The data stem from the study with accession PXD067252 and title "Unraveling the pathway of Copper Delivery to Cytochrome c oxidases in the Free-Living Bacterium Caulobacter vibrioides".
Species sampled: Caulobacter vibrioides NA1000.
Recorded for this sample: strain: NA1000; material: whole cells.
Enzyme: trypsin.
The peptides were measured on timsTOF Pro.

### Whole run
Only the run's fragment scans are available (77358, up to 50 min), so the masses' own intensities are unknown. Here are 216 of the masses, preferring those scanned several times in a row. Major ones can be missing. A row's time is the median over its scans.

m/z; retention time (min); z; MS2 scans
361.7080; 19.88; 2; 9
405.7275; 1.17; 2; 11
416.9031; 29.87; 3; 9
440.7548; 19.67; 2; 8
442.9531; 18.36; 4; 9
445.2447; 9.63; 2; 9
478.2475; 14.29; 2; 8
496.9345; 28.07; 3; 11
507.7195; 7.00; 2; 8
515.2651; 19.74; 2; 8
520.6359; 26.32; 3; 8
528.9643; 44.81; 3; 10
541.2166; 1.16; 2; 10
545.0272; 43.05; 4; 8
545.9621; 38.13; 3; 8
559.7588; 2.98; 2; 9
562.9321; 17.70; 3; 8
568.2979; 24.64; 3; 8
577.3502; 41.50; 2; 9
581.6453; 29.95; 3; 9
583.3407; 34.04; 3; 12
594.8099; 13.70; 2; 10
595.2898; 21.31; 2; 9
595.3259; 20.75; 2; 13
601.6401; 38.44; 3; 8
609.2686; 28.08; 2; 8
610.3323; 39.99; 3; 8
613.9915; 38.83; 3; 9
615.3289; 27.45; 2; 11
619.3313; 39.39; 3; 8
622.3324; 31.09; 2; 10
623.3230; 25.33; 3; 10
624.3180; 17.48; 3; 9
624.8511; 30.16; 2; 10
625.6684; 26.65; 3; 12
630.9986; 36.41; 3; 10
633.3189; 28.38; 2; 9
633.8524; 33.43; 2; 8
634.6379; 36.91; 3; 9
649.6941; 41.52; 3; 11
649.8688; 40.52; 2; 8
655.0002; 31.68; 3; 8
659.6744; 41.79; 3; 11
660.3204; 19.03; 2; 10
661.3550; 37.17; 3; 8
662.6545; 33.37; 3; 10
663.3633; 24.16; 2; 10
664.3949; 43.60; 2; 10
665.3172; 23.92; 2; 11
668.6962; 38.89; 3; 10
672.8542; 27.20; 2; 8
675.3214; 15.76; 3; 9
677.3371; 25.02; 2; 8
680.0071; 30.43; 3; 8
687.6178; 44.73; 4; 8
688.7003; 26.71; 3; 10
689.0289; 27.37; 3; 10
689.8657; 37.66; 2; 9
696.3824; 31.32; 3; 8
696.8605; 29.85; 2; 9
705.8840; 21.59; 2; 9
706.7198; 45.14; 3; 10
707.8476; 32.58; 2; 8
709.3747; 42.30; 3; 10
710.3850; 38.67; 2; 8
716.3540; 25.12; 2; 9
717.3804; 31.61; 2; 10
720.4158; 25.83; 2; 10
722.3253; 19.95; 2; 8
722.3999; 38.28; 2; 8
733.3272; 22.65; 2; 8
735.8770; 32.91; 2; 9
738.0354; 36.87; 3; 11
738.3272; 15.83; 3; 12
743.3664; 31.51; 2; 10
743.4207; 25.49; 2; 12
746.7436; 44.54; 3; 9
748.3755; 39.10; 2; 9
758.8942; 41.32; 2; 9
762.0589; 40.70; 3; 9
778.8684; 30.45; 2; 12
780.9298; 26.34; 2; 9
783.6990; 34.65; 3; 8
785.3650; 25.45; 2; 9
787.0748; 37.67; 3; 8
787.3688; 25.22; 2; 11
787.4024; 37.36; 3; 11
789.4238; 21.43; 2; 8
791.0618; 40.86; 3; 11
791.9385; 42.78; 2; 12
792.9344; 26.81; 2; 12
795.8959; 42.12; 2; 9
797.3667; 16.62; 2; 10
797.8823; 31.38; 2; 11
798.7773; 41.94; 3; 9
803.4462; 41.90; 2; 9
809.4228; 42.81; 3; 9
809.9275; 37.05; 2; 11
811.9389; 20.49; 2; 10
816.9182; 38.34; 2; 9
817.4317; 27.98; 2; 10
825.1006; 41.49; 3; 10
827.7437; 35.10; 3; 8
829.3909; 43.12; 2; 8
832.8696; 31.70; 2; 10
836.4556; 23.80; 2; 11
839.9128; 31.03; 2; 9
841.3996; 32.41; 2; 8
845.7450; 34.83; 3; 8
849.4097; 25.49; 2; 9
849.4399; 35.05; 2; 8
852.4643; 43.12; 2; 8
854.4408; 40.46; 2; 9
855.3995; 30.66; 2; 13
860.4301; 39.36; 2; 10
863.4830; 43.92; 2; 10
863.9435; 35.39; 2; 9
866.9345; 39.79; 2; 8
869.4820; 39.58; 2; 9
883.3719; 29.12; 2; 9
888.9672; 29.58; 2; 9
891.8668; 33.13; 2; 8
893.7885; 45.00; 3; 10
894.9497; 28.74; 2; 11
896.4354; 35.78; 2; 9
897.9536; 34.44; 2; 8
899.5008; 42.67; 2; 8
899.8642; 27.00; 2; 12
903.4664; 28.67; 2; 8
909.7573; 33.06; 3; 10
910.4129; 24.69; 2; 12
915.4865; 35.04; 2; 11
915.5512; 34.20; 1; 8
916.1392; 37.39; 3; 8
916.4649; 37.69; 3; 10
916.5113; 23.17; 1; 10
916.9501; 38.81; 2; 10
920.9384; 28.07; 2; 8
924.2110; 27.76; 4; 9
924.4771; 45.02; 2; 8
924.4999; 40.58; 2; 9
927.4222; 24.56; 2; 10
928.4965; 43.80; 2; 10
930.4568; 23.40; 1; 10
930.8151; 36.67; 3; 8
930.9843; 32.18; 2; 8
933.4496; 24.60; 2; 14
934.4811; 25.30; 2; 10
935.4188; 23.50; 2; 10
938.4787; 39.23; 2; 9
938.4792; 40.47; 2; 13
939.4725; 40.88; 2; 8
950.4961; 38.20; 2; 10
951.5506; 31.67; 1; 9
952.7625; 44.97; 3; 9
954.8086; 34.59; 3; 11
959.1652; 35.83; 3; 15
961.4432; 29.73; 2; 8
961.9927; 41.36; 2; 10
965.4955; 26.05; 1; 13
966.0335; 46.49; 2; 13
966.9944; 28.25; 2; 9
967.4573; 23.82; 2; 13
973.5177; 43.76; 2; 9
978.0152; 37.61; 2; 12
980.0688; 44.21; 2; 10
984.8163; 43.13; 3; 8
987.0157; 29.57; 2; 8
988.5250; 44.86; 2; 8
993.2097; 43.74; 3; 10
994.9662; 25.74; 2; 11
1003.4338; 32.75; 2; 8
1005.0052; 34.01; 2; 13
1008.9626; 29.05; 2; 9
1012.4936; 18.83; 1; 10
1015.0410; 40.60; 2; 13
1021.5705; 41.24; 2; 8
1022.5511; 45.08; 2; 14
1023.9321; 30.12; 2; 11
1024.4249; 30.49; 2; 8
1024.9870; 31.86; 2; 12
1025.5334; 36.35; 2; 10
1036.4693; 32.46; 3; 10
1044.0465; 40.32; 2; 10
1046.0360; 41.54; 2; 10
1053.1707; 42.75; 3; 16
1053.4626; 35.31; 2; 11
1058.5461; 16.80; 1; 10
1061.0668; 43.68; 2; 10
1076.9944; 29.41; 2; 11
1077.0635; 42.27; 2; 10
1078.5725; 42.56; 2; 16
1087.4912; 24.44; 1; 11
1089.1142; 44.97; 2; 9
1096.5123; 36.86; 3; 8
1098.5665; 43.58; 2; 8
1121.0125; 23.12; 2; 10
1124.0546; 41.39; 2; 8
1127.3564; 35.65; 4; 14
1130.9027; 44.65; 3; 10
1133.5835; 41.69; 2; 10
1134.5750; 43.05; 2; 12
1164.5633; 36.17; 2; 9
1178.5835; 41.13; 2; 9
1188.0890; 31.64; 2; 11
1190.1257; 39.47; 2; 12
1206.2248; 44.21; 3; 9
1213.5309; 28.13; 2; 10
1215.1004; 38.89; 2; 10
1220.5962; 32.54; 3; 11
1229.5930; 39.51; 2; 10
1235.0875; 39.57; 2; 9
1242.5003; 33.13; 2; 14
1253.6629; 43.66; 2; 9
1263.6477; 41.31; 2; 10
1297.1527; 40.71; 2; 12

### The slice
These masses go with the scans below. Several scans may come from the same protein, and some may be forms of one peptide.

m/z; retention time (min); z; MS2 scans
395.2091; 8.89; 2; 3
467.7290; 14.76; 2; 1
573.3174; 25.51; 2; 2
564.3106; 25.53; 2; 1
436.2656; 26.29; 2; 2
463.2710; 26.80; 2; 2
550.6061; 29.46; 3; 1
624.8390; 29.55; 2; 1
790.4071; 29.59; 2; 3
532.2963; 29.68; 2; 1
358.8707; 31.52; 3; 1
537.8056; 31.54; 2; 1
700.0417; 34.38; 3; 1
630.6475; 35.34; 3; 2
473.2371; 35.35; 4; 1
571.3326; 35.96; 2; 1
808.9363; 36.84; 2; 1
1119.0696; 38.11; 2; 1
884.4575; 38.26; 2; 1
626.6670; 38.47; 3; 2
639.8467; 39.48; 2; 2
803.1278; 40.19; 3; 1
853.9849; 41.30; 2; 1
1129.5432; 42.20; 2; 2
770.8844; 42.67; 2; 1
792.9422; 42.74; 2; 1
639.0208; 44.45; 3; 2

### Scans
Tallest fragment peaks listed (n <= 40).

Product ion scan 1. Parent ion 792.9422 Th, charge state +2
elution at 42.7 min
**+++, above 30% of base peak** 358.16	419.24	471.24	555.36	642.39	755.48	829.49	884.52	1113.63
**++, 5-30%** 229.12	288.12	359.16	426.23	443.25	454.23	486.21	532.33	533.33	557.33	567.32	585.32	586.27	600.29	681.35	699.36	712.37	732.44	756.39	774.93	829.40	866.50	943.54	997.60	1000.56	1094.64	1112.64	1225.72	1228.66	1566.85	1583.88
Best match: LATADLGNPSLLPFR
Match confidence: secure, 99%
Fragment annotation: int. TAD (288.12) | int. ATAD (359.16) | y3 (419.24) | b5-H2O (454.23) | y4 (532.33) | y10++ (557.33) | b6-H2O (567.32) | b6 (585.32) | y6 (732.44) | b8 (756.39) | y7 (829.49) | y8 (943.54) | y9 (1000.56) | y10 (1113.63) | y11 (1228.66)
Further peaks fit a co-eluting peptide: VEELDLELSPVLAR [z=2] - b2 (229.12) | b3 (358.16) | y5 (555.36) | b5 (586.27) | y6 (642.39) | b6 (699.36) | y7 (755.48) | y8 (884.52) | y9 (997.60) | y10 (1112.64) | y11 (1225.72)

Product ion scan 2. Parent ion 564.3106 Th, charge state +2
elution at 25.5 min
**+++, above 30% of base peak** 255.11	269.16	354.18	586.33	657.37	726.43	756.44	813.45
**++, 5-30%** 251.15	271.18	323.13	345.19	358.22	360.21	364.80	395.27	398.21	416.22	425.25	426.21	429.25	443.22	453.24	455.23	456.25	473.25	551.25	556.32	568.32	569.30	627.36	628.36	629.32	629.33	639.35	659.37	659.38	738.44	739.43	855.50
Best match: GGGTVVAIGAST[Dehydrated]R
Match confidence: uncertain, 50%
Could also be: GGGTVVAIGAS[Dehydrated]TR [uncertain, 40%]
Fragment annotation for the leading candidate: b4-H2O (255.11) | y3 (345.19) | b5-H2O (354.18) | y4 (416.22) | b6-H2O (453.24) | y5-H2O (455.23) | y5 (473.25) | y6-H2O (568.32) | y6-NH3 (569.30) | y6 (586.33) | y7-H2O (639.35) | y7 (657.37) | y8-H2O (738.44) | y8 (756.44) | y9 (855.50)

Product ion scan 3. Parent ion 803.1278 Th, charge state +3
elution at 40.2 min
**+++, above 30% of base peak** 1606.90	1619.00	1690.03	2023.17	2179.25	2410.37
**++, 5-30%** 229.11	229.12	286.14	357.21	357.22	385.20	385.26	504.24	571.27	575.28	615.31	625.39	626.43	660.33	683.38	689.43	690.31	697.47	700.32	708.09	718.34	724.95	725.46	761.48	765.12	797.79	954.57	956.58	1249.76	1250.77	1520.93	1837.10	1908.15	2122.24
Best match: DLGVDAFAVAAKPSGPTIALKPIR
Match confidence: secure, 99%
Fragment annotation: b2 (229.12) | b3 (286.14) | b4 (385.20) | y3 (385.26) | b6 (571.27) | y12++ (625.39) | y5 (626.43) | y13++ (689.43) | y6 (697.47) | b7 (718.34) | y14++ (724.95) | y14++ isotope (725.46) | y19++ (954.57) | y12 (1249.76) | y12 isotope (1250.77) | y16 (1619.00) | y17 (1690.03) | y18 (1837.10) | y19 (1908.15) | y20 (2023.17) | y21 (2122.24) | y22 (2179.25)

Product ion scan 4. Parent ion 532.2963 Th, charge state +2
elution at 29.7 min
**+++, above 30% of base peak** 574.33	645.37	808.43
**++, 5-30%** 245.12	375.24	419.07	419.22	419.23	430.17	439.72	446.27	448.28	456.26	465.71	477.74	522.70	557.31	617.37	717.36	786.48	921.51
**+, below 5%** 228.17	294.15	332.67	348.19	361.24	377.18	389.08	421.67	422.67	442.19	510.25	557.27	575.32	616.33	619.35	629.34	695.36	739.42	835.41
Best match: AALYAQALSR
Match confidence: secure, 99%
Fragment annotation: a3 (228.17) | y2-NH3 (245.12) | int. ALY (348.19) | y3 (375.24) | b4 (419.23) | y4 (446.27) | y5-NH3 (557.31) | y5 (574.33) | y6 (645.37) | y7 (808.43) | y8 (921.51)

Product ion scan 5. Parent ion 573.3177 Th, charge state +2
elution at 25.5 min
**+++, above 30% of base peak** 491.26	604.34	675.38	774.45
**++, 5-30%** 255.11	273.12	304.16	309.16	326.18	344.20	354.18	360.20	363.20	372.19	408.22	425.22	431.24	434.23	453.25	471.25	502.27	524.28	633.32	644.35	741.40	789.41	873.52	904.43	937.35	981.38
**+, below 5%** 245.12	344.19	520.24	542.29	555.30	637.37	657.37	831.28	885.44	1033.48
Best match: GGGTVVAIGASTR
Match confidence: secure, 99%
Fragment annotation: a4 (245.12) | b4-H2O (255.11) | b4 (273.12) | a5 (344.19) | b5-H2O (354.18) | y3 (363.20) | b5 (372.19) | y4 (434.23) | b6-H2O (453.25) | b6 (471.25) | y5 (491.26) | b7-H2O (524.28) | b7 (542.29) | y6 (604.34) | b8-H2O (637.37) | y7 (675.38) | y8 (774.45) | y9 (873.52)
Further peaks fit a co-eluting peptide: IEDGVLTDER [z=2] - y2 (304.16) | y4 (520.24) | y5 (633.32) | y7 (789.41) | y8 (904.43) | y9 (1033.48)

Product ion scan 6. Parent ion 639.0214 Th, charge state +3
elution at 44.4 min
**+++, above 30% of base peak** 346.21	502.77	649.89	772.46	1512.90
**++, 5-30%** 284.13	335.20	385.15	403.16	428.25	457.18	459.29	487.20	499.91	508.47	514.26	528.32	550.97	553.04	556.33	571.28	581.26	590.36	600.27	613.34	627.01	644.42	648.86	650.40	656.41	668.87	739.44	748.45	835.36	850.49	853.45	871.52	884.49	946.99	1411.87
Best match: DTWTITPTKVEALIAAGK
Match confidence: probable, 90%
Fragment annotation: y4 (346.21) | b3-H2O (385.15) | b3 (403.16) | int. TPTK (428.25) | y5 (459.29) | b9-NH3++ (514.26) | y12-H2O++ (590.36) | y13++ (649.89) | y15-NH3++ (748.45) | y8 (772.46) | y9 (871.52) | y14 (1411.87) | y15 (1512.90)

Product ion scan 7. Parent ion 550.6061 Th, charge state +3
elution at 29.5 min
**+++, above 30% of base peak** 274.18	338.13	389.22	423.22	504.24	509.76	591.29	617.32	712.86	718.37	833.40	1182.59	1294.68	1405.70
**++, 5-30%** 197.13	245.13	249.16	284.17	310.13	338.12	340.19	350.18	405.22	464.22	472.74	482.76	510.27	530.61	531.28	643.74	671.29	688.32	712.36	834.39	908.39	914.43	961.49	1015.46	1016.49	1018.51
Best match: EPEIYGKDTLDDVR
Match confidence: secure, 99%
Fragment annotation: y2 (274.18) | b3-H2O (338.13) | int. PEI (340.19) | y3 (389.22) | int. YGKD (464.22) | y8-NH3++ (472.74) | y4 (504.24) | y9++ (509.76) | y10++ (591.29) | y5 (617.32) | y12++ (712.36) | y6 (718.37) | y7 (833.40) | b8-H2O (914.43) | y8 (961.49) | b9-H2O (1015.46) | y9 (1018.51) | y11 (1294.68) | y12-H2O (1405.70)

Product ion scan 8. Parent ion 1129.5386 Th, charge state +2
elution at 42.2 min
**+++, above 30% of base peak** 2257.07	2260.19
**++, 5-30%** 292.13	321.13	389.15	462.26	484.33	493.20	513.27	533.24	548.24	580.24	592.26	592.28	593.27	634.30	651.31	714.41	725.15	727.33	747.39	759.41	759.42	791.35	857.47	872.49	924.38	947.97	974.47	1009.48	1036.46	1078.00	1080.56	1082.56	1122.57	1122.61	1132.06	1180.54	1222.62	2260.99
Best match: NSYQVSEDIAAGYILGDVESK
Match confidence: probable, 90%
Fragment annotation: y4 (462.26) | b4 (493.20) | b5 (592.28) | y6 (634.30) | y7 (747.39) | b9 (1036.46) | y10 (1080.56) | y12 (1222.62)

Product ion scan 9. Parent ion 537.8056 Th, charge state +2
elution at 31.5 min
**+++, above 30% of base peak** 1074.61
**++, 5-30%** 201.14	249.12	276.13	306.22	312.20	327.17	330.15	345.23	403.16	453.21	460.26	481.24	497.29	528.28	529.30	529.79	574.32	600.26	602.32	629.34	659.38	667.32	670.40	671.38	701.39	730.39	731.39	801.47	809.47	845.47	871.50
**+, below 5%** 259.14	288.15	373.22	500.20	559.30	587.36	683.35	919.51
Best match: TFRPLDLGR
Match confidence: probable, 90%
Fragment annotation: b2 (249.12) | y3 (345.23) | y4 (460.26) | b6 (730.39) | y7-NH3 (809.47) | precursor (1074.61)
Further peaks fit a co-eluting peptide: GFAVVAQEVR [z=2] - b3 (276.13) | y5 (602.32) | y6 (701.39) | y8 (871.50)

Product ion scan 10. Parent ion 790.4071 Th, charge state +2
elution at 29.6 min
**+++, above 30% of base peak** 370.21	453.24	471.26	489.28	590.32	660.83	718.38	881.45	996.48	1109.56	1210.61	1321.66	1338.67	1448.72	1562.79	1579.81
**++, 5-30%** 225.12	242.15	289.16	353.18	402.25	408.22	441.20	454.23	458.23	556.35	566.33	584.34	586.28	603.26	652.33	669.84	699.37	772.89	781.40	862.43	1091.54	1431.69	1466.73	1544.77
Best match: LQQTLDYQTSLNR
Match confidence: secure, 99%
Fragment annotation: b2-NH3 (225.12) | b2 (242.15) | y2 (289.16) | b3-NH3 (353.18) | b3 (370.21) | y3 (402.25) | b4-NH3 (454.23) | int. QTLD (458.23) | b4 (471.26) | y4 (489.28) | a5 (556.35) | b5-H2O (566.33) | b5 (584.34) | y5 (590.32) | y11-H2O++ (660.83) | y11++ (669.84) | b6 (699.37) | y6 (718.38) | precursor-H2O++ (781.40) | b7 (862.43) | y7 (881.45) | y8 (996.48) | b9 (1091.54) | y9 (1109.56) | y10 (1210.61) | y11 (1338.67) | y12-H2O (1448.72) | y12 (1466.73) | precursor (1579.81)

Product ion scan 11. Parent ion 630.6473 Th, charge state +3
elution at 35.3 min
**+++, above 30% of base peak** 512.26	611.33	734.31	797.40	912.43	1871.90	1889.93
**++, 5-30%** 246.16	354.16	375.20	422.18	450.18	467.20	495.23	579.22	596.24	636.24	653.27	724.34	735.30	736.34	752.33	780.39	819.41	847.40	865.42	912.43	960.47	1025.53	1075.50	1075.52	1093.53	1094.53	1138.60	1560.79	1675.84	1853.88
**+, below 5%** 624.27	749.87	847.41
Best match: QSNHEGVLIDWVHEAR
Match confidence: secure, 99%
Fragment annotation: y2 (246.16) | y3 (375.20) | b4-NH3 (450.18) | b4 (467.20) | y4-NH3 (495.23) | y4 (512.26) | b5-NH3 (579.22) | b5 (596.24) | y5 (611.33) | b6-NH3 (636.24) | b6 (653.27) | a7 (724.34) | b7-NH3 (735.30) | b13-NH3++ (749.87) | b7 (752.33) | y6-NH3 (780.39) | y6 (797.40) | b8-H2O (847.41) | b8 (865.42) | y7 (912.43) | b10-H2O (1075.52) | b10 (1093.53) | y9 (1138.60) | y13 (1560.79) | precursor (1889.93)

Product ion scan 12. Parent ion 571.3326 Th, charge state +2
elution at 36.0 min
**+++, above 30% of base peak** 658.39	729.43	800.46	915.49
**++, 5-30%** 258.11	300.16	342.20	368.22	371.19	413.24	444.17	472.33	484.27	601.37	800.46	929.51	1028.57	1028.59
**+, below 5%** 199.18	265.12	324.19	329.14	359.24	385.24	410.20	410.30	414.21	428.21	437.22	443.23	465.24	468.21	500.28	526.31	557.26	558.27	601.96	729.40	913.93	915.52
Best match: LLDAAGEIIAR
Match confidence: secure, 99%
Fragment annotation: a2 (199.18) | int. LDA (300.16) | b3-H2O (324.19) | b3 (342.20) | y3 (359.24) | int. LDAA (371.19) | a4 (385.24) | b4 (413.24) | y4 (472.33) | b5 (484.27) | y5 (601.37) | y6 (658.39) | y7 (729.43) | y8 (800.46) | y9 (915.49) | y10 (1028.57)

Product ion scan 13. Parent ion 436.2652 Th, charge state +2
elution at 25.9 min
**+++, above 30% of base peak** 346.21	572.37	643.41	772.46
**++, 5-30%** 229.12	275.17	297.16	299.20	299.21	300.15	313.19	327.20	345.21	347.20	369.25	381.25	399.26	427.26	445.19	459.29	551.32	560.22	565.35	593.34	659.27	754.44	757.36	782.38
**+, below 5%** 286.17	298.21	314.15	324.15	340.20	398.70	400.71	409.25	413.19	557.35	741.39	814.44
Relative to scan 6, the neutral mass is about 1043.53 Da lighter. Shared peaks include that scan's y4, y5 and y8.
Best match: VEALIAAGK
Match confidence: secure, 99%
Fragment annotation: b2 (229.12) | y3 (275.17) | int. ALI (298.21) | b3 (300.15) | int. IAAG (313.19) | y4 (346.21) | int. ALIA (369.25) | precursor-H2O++ (427.26) | y5 (459.29) | y6 (572.37) | y7 (643.41) | y8-H2O (754.44) | y8 (772.46)

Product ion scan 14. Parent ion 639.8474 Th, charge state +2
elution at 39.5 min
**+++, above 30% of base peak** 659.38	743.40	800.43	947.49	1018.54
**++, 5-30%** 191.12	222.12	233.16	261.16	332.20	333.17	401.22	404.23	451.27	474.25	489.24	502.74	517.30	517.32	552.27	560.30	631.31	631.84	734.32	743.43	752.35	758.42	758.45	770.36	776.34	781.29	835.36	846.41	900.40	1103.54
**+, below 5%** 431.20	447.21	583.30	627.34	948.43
Best match: LFAFGPEITQR
Match confidence: secure, 99%
Fragment annotation: a2 (233.16) | b2 (261.16) | b3 (332.20) | y3 (404.23) | y8++ (474.25) | y4 (517.30) | y10++ (583.30) | y6 (743.40) | y7 (800.43) | y8 (947.49) | y9 (1018.54)
Further peaks fit a co-eluting peptide: HRPDYTPHVDC[Carbamidomethyl]GDFVVVINADK [z=4] - y3 (333.17) | y5 (560.30) | b6 (770.36) | b9 (1103.54)

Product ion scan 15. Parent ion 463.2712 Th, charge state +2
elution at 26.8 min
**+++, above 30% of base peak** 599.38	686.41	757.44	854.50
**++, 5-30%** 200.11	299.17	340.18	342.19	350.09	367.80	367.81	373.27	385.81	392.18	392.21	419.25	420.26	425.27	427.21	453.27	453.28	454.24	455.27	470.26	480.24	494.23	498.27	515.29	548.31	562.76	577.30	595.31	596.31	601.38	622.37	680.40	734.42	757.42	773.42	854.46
Best match: APASPELLK
Match confidence: secure, 99%
Fragment annotation: int. PELL (453.27) | int. PASPEL (595.31) | y5 (599.38) | y6 (686.41) | y7 (757.44) | y8 (854.50)

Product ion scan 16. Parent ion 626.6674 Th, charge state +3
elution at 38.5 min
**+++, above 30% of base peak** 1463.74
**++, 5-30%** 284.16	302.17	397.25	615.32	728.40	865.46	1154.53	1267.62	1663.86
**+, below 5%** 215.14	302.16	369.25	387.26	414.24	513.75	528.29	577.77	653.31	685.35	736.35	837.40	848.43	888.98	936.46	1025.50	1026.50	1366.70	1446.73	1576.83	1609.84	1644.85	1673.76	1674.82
Best match: TLSIPVIEC[Carbamidomethyl]HLSNPAAR
Match confidence: favoured, 65%
Could also be: TLSLPVIEC[Carbamidomethyl]HLSNPAAR [outside chance, 35%]
Fragment annotation for the leading candidate: b2 (215.14) | b3-H2O (284.16) | b3 (302.17) | b4-H2O (397.25) | y4 (414.24) | y5 (528.29) | y10++ (577.77) | y6 (615.32) | y7 (728.40) | int. PVIEC[Carbamidomethyl]H (736.35) | y8-NH3 (848.43) | y8 (865.46) | y16++ (888.98) | y9 (1025.50) | y10 (1154.53) | y11 (1267.62) | y12 (1366.70) | b13-H2O (1446.73) | y13 (1463.74) | y14 (1576.83) | y15 (1663.86)

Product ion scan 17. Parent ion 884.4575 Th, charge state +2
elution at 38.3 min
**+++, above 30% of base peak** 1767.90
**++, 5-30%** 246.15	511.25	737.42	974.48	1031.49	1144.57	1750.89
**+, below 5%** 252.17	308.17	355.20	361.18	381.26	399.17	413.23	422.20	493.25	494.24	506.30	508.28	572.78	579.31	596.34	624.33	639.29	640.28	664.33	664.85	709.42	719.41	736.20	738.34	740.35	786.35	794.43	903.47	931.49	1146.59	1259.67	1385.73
Best match: GPIDGAILGHVVYDDAR
Match confidence: secure, 99%
Fragment annotation: y2 (246.15) | y3 (361.18) | b5-H2O (422.20) | b6-H2O (493.25) | b6 (511.25) | y10++ (572.78) | b7 (624.33) | y5 (639.29) | y12++ (664.85) | a8 (709.42) | b8-H2O (719.41) | b8 (737.42) | y6 (738.34) | b9 (794.43) | b10 (931.49) | y8 (974.48) | y9 (1031.49) | y10 (1144.57) | y13 (1385.73) | precursor (1767.90)

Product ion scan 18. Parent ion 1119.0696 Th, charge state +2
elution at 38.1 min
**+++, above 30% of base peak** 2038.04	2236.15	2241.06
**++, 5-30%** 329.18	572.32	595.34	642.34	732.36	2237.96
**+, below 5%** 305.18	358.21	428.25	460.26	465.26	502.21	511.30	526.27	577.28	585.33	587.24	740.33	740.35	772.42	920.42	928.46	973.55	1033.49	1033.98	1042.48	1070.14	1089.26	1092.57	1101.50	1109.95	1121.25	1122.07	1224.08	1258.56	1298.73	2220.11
Best match: unidentified

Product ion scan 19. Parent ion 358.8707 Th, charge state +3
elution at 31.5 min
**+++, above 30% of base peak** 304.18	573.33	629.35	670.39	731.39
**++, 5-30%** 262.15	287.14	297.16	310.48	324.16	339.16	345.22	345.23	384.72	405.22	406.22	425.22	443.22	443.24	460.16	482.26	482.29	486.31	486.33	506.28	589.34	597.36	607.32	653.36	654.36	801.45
Best match: TFRPLDLGR
Match confidence: favoured, 75%
Fragment annotation: y3 (345.22) | b3 (405.22) | y4-NH3 (443.22) | y5 (573.33) | b5-H2O (597.36) | y6-NH3 (653.36) | y6 (670.39)

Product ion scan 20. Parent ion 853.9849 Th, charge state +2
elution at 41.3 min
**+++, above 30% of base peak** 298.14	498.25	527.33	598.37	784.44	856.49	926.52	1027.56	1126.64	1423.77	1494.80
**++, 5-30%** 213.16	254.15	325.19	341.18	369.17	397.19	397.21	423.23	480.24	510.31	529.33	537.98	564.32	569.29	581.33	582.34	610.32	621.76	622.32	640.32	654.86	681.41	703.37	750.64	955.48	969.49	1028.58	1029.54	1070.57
Best match: VIAPAEVTAAWAGPVVR
Match confidence: secure, 99%
Fragment annotation: b2 (213.16) | int. GPV (254.15) | int. PAE (298.14) | int. APAE (369.17) | int. PAEV (397.21) | int. PAEVT (498.25) | y5-NH3 (510.31) | y5 (527.33) | int. PAEVTA (569.29) | b6 (581.33) | y6 (598.37) | y13-H2O++ (654.86) | y14-H2O++ (703.37) | y7 (784.44) | y9 (926.52) | y10 (1027.56) | y11 (1126.64) | y14 (1423.77) | y15 (1494.80)

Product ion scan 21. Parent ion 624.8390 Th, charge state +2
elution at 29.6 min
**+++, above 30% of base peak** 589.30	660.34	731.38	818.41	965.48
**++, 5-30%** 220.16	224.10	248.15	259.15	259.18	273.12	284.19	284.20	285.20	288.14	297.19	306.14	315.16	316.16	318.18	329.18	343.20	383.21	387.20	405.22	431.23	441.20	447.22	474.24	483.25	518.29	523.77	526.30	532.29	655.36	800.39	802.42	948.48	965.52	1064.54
Best match: AIVFSAAGTAGQR
Match confidence: secure, 99%
Fragment annotation: b3 (284.19) | int. FSA (306.14) | y4 (431.23) | y10-H2O++ (474.24) | y10++ (483.25) | b5 (518.29) | y11-H2O++ (523.77) | y5 (532.29) | y6 (589.30) | y7 (660.34) | y8 (731.38) | y9-H2O (800.39) | y9 (818.41) | y10 (965.48) | y11 (1064.54)

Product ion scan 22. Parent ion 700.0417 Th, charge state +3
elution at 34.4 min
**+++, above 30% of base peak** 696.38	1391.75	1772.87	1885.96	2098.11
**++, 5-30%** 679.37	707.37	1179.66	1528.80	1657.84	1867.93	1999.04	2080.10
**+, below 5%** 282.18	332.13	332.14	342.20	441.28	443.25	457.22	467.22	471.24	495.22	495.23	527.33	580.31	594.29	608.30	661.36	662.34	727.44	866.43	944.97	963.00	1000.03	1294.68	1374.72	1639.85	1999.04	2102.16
Best match: VLIDEHPDAYYVRPALAR
Match confidence: secure, 99%
Fragment annotation: int. PAL (282.18) | int. LID (342.20) | int. LIDE (471.24) | y5 (527.33) | a6 (679.37) | y12++ (696.38) | b6 (707.37) | y17++ (1000.03) | y10 (1179.66) | y11 (1294.68) | y12-NH3 (1374.72) | y12 (1391.75) | y13 (1528.80) | y14 (1657.84) | y15 (1772.87) | y16 (1885.96) | y17 (1999.04) | precursor (2098.11)

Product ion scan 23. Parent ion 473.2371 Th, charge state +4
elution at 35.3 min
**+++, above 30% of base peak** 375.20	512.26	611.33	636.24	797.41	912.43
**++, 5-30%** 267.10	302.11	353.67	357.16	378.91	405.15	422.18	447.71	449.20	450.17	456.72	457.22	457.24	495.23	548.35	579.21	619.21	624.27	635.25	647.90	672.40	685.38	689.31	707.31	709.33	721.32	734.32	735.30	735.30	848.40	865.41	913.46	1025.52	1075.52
Same neutral mass as scan 11, at another charge and at about the same time. Recurring here: that scan's b8, y3, y4, y5, y6 and y7.
Best match: QSNHEGVLIDWVHEAR
Match confidence: probable, 90%
Fragment annotation: int. DW (302.11) | y3 (375.20) | y7-H2O++ (447.71) | b4-H2O (449.20) | b4-NH3 (450.17) | y7++ (456.72) | y4-NH3 (495.23) | y4 (512.26) | b5-NH3 (579.21) | y5 (611.33) | b6-H2O (635.25) | b6-NH3 (636.24) | b7-H2O (734.32) | b7-NH3 (735.30) | y6 (797.41) | b8-NH3 (848.40) | b8 (865.41) | y7 (912.43) | y8 (1025.52) | b10-H2O (1075.52)

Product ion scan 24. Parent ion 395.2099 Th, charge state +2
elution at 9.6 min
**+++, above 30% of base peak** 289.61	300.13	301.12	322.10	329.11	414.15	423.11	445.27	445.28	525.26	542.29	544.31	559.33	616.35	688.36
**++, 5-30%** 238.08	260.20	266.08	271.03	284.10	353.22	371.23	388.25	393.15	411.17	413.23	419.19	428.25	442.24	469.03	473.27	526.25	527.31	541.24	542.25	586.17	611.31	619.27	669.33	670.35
Best match: TENGQLK
Match confidence: secure, 99%
Fragment annotation: y2 (260.20) | int. NGQ (300.13) | y3-NH3 (371.23) | y3 (388.25) | y4-NH3 (428.25) | y4 (445.27) | y5-NH3 (542.29) | y5 (559.33) | y6-H2O (670.35) | y6 (688.36)

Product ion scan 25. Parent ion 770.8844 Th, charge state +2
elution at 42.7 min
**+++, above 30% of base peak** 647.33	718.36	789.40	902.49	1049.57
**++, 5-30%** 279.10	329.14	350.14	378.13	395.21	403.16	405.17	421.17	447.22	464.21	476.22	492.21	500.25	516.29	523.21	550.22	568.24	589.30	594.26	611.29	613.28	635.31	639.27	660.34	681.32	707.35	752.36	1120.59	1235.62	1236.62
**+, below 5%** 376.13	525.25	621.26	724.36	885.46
Best match: AAYDAFIAAMNQVR
Match confidence: secure, 99%
Fragment annotation: int. YD (279.10) | int. AYD (350.14) | y7++ (395.21) | b4-H2O (403.16) | b4 (421.17) | a5 (464.21) | b5 (492.21) | y4 (516.29) | a6 (611.29) | b6-H2O (621.26) | b6 (639.27) | y5 (647.33) | y6 (718.36) | a7 (724.36) | b7 (752.36) | y7 (789.40) | y8-NH3 (885.46) | y8 (902.49) | y9 (1049.57) | y10 (1120.59) | y11 (1235.62) | y11 isotope (1236.62)

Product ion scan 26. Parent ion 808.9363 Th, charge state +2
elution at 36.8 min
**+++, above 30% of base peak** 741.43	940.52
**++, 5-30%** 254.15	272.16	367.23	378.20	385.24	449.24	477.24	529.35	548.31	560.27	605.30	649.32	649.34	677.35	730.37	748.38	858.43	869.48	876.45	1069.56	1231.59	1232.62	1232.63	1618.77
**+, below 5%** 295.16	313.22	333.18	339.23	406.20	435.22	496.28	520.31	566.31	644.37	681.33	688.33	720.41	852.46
Best match: AVTLYEAQPDAVLAR
Match confidence: secure, 99%
Fragment annotation: b3-H2O (254.15) | b3 (272.16) | b4-H2O (367.23) | int. TLY (378.20) | b4 (385.24) | int. LYE (406.20) | int. PDAVL (496.28) | a5 (520.31) | y5 (529.35) | b5 (548.31) | y6 (644.37) | b6 (677.35) | b7-H2O (730.37) | y7 (741.43) | b7 (748.38) | y8-NH3 (852.46) | y8 (869.48) | b8 (876.45) | y9 (940.52) | y10 (1069.56) | y11 (1232.63)

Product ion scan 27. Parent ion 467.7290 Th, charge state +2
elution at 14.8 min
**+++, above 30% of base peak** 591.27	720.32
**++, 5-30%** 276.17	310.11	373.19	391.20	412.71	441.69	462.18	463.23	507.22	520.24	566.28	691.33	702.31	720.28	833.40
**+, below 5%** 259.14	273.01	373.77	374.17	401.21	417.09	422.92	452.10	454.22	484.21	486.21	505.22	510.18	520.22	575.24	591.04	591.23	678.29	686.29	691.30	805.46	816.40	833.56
Best match: TLEAEDTR
Match confidence: secure, 99%
Fragment annotation: y2-NH3 (259.14) | y2 (276.17) | y3-H2O (373.19) | y3-NH3 (374.17) | y3 (391.20) | y4 (520.24) | y5 (591.27) | y6-H2O (702.31) | y6 (720.32) | y7 (833.40)

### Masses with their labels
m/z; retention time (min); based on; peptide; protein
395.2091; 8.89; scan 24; TENGQLK; M14 peptidase-family protein (A0A0H3C6B8)
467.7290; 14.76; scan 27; TLEAEDTR; mnmC
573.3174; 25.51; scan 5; GGGTVVAIGASTR; M14 peptidase-family protein (A0A0H3C6B8)
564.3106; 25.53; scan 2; GGGTVVAIGAST[Dehydrated]R (site uncertain); M14 peptidase-family protein (A0A0H3C6B8)
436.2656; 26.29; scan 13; VEALIAAGK; M14 peptidase-family protein (A0A0H3C6B8)
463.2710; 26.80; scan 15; APASPELLK; Outer membrane lipoprotein Blc (A0A0H3CC38)
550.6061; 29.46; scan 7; EPEIYGKDTLDDVR; aroQ
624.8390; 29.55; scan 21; AIVFSAAGTAGQR; aldehyde dehydrogenase (NAD(+)) (A0A0H3C7Q9)
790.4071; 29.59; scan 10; LQQTLDYQTSLNR; M14 peptidase-family protein (A0A0H3C6B8)
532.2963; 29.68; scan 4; AALYAQALSR; mnmC
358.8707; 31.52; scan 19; TFRPLDLGR (uncertain); TonB-dependent receptor (A0A0H3C7B9), if the peptide is right
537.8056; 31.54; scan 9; TFRPLDLGR; TonB-dependent receptor (A0A0H3C7B9)
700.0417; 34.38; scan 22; VLIDEHPDAYYVRPALAR; aldehyde dehydrogenase (NAD(+)) (A0A0H3C7Q9)
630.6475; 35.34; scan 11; QSNHEGVLIDWVHEAR; aroQ
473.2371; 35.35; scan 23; QSNHEGVLIDWVHEAR; aroQ
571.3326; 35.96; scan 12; LLDAAGEIIAR; mnmC
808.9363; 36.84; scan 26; AVTLYEAQPDAVLAR; mnmC
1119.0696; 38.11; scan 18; unassigned; -
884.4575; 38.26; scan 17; GPIDGAILGHVVYDDAR; aldehyde dehydrogenase (NAD(+)) (A0A0H3C7Q9)
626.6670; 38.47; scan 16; TLSIPVIEC[Carbamidomethyl]HLSNPAAR (I or L uncertain); aroQ
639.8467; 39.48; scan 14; LFAFGPEITQR; M14 peptidase-family protein (A0A0H3C6B8)
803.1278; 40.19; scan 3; DLGVDAFAVAAKPSGPTIALKPIR; M14 peptidase-family protein (A0A0H3C6B8)
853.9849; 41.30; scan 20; VIAPAEVTAAWAGPVVR; mnmC
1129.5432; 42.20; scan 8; NSYQVSEDIAAGYILGDVESK; TonB-dependent receptor (A0A0H3C7B9)
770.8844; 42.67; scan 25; AAYDAFIAAMNQVR; aldehyde dehydrogenase (NAD(+)) (A0A0H3C7Q9)
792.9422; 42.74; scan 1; LATADLGNPSLLPFR; TonB-dependent receptor (A0A0H3C7B9)
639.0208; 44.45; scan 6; DTWTITPTKVEALIAAGK; M14 peptidase-family protein (A0A0H3C6B8)

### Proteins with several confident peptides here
- Scans 1, 8 and 9: 3 peptides of TonB-dependent receptor (CCNA_01189, A0A0H3C7B9). These scans cover residues 271-279, 513-527 and 639-659 of its 966 residues. Scan 19 may belong here too.
- Scans 2, 3, 5, 6, 10, 13, 14 and 24: 7 peptides of M14 peptidase-family protein (CCNA_01036, A0A0H3C6B8). These scans cover residues 386-398, 429-446, 667-690, 792-804, 820-826 and 916-926 of its 949 residues.
- Scans 4, 12, 20, 26 and 27: 5 peptides of tRNA 5-methylaminomethyl-2-thiouridine biosynthesis bifunctional protein MnmC (mnmC, Q9AA58). These scans cover residues 298-322, 353-360, 377-393 and 408-418 of its 591 residues.
- Scans 7, 11, 16 and 23: 3 peptides of 3-dehydroquinate dehydratase (aroQ, B8GWN2). These scans cover residues 20-33, 51-66 and 92-108 of its 146 residues.
- Scans 17, 21, 22 and 25: 4 peptides of aldehyde dehydrogenase (NAD(+)) (CCNA_01274, A0A0H3C7Q9). These scans cover residues 34-50, 282-294, 341-354 and 366-383 of its 507 residues.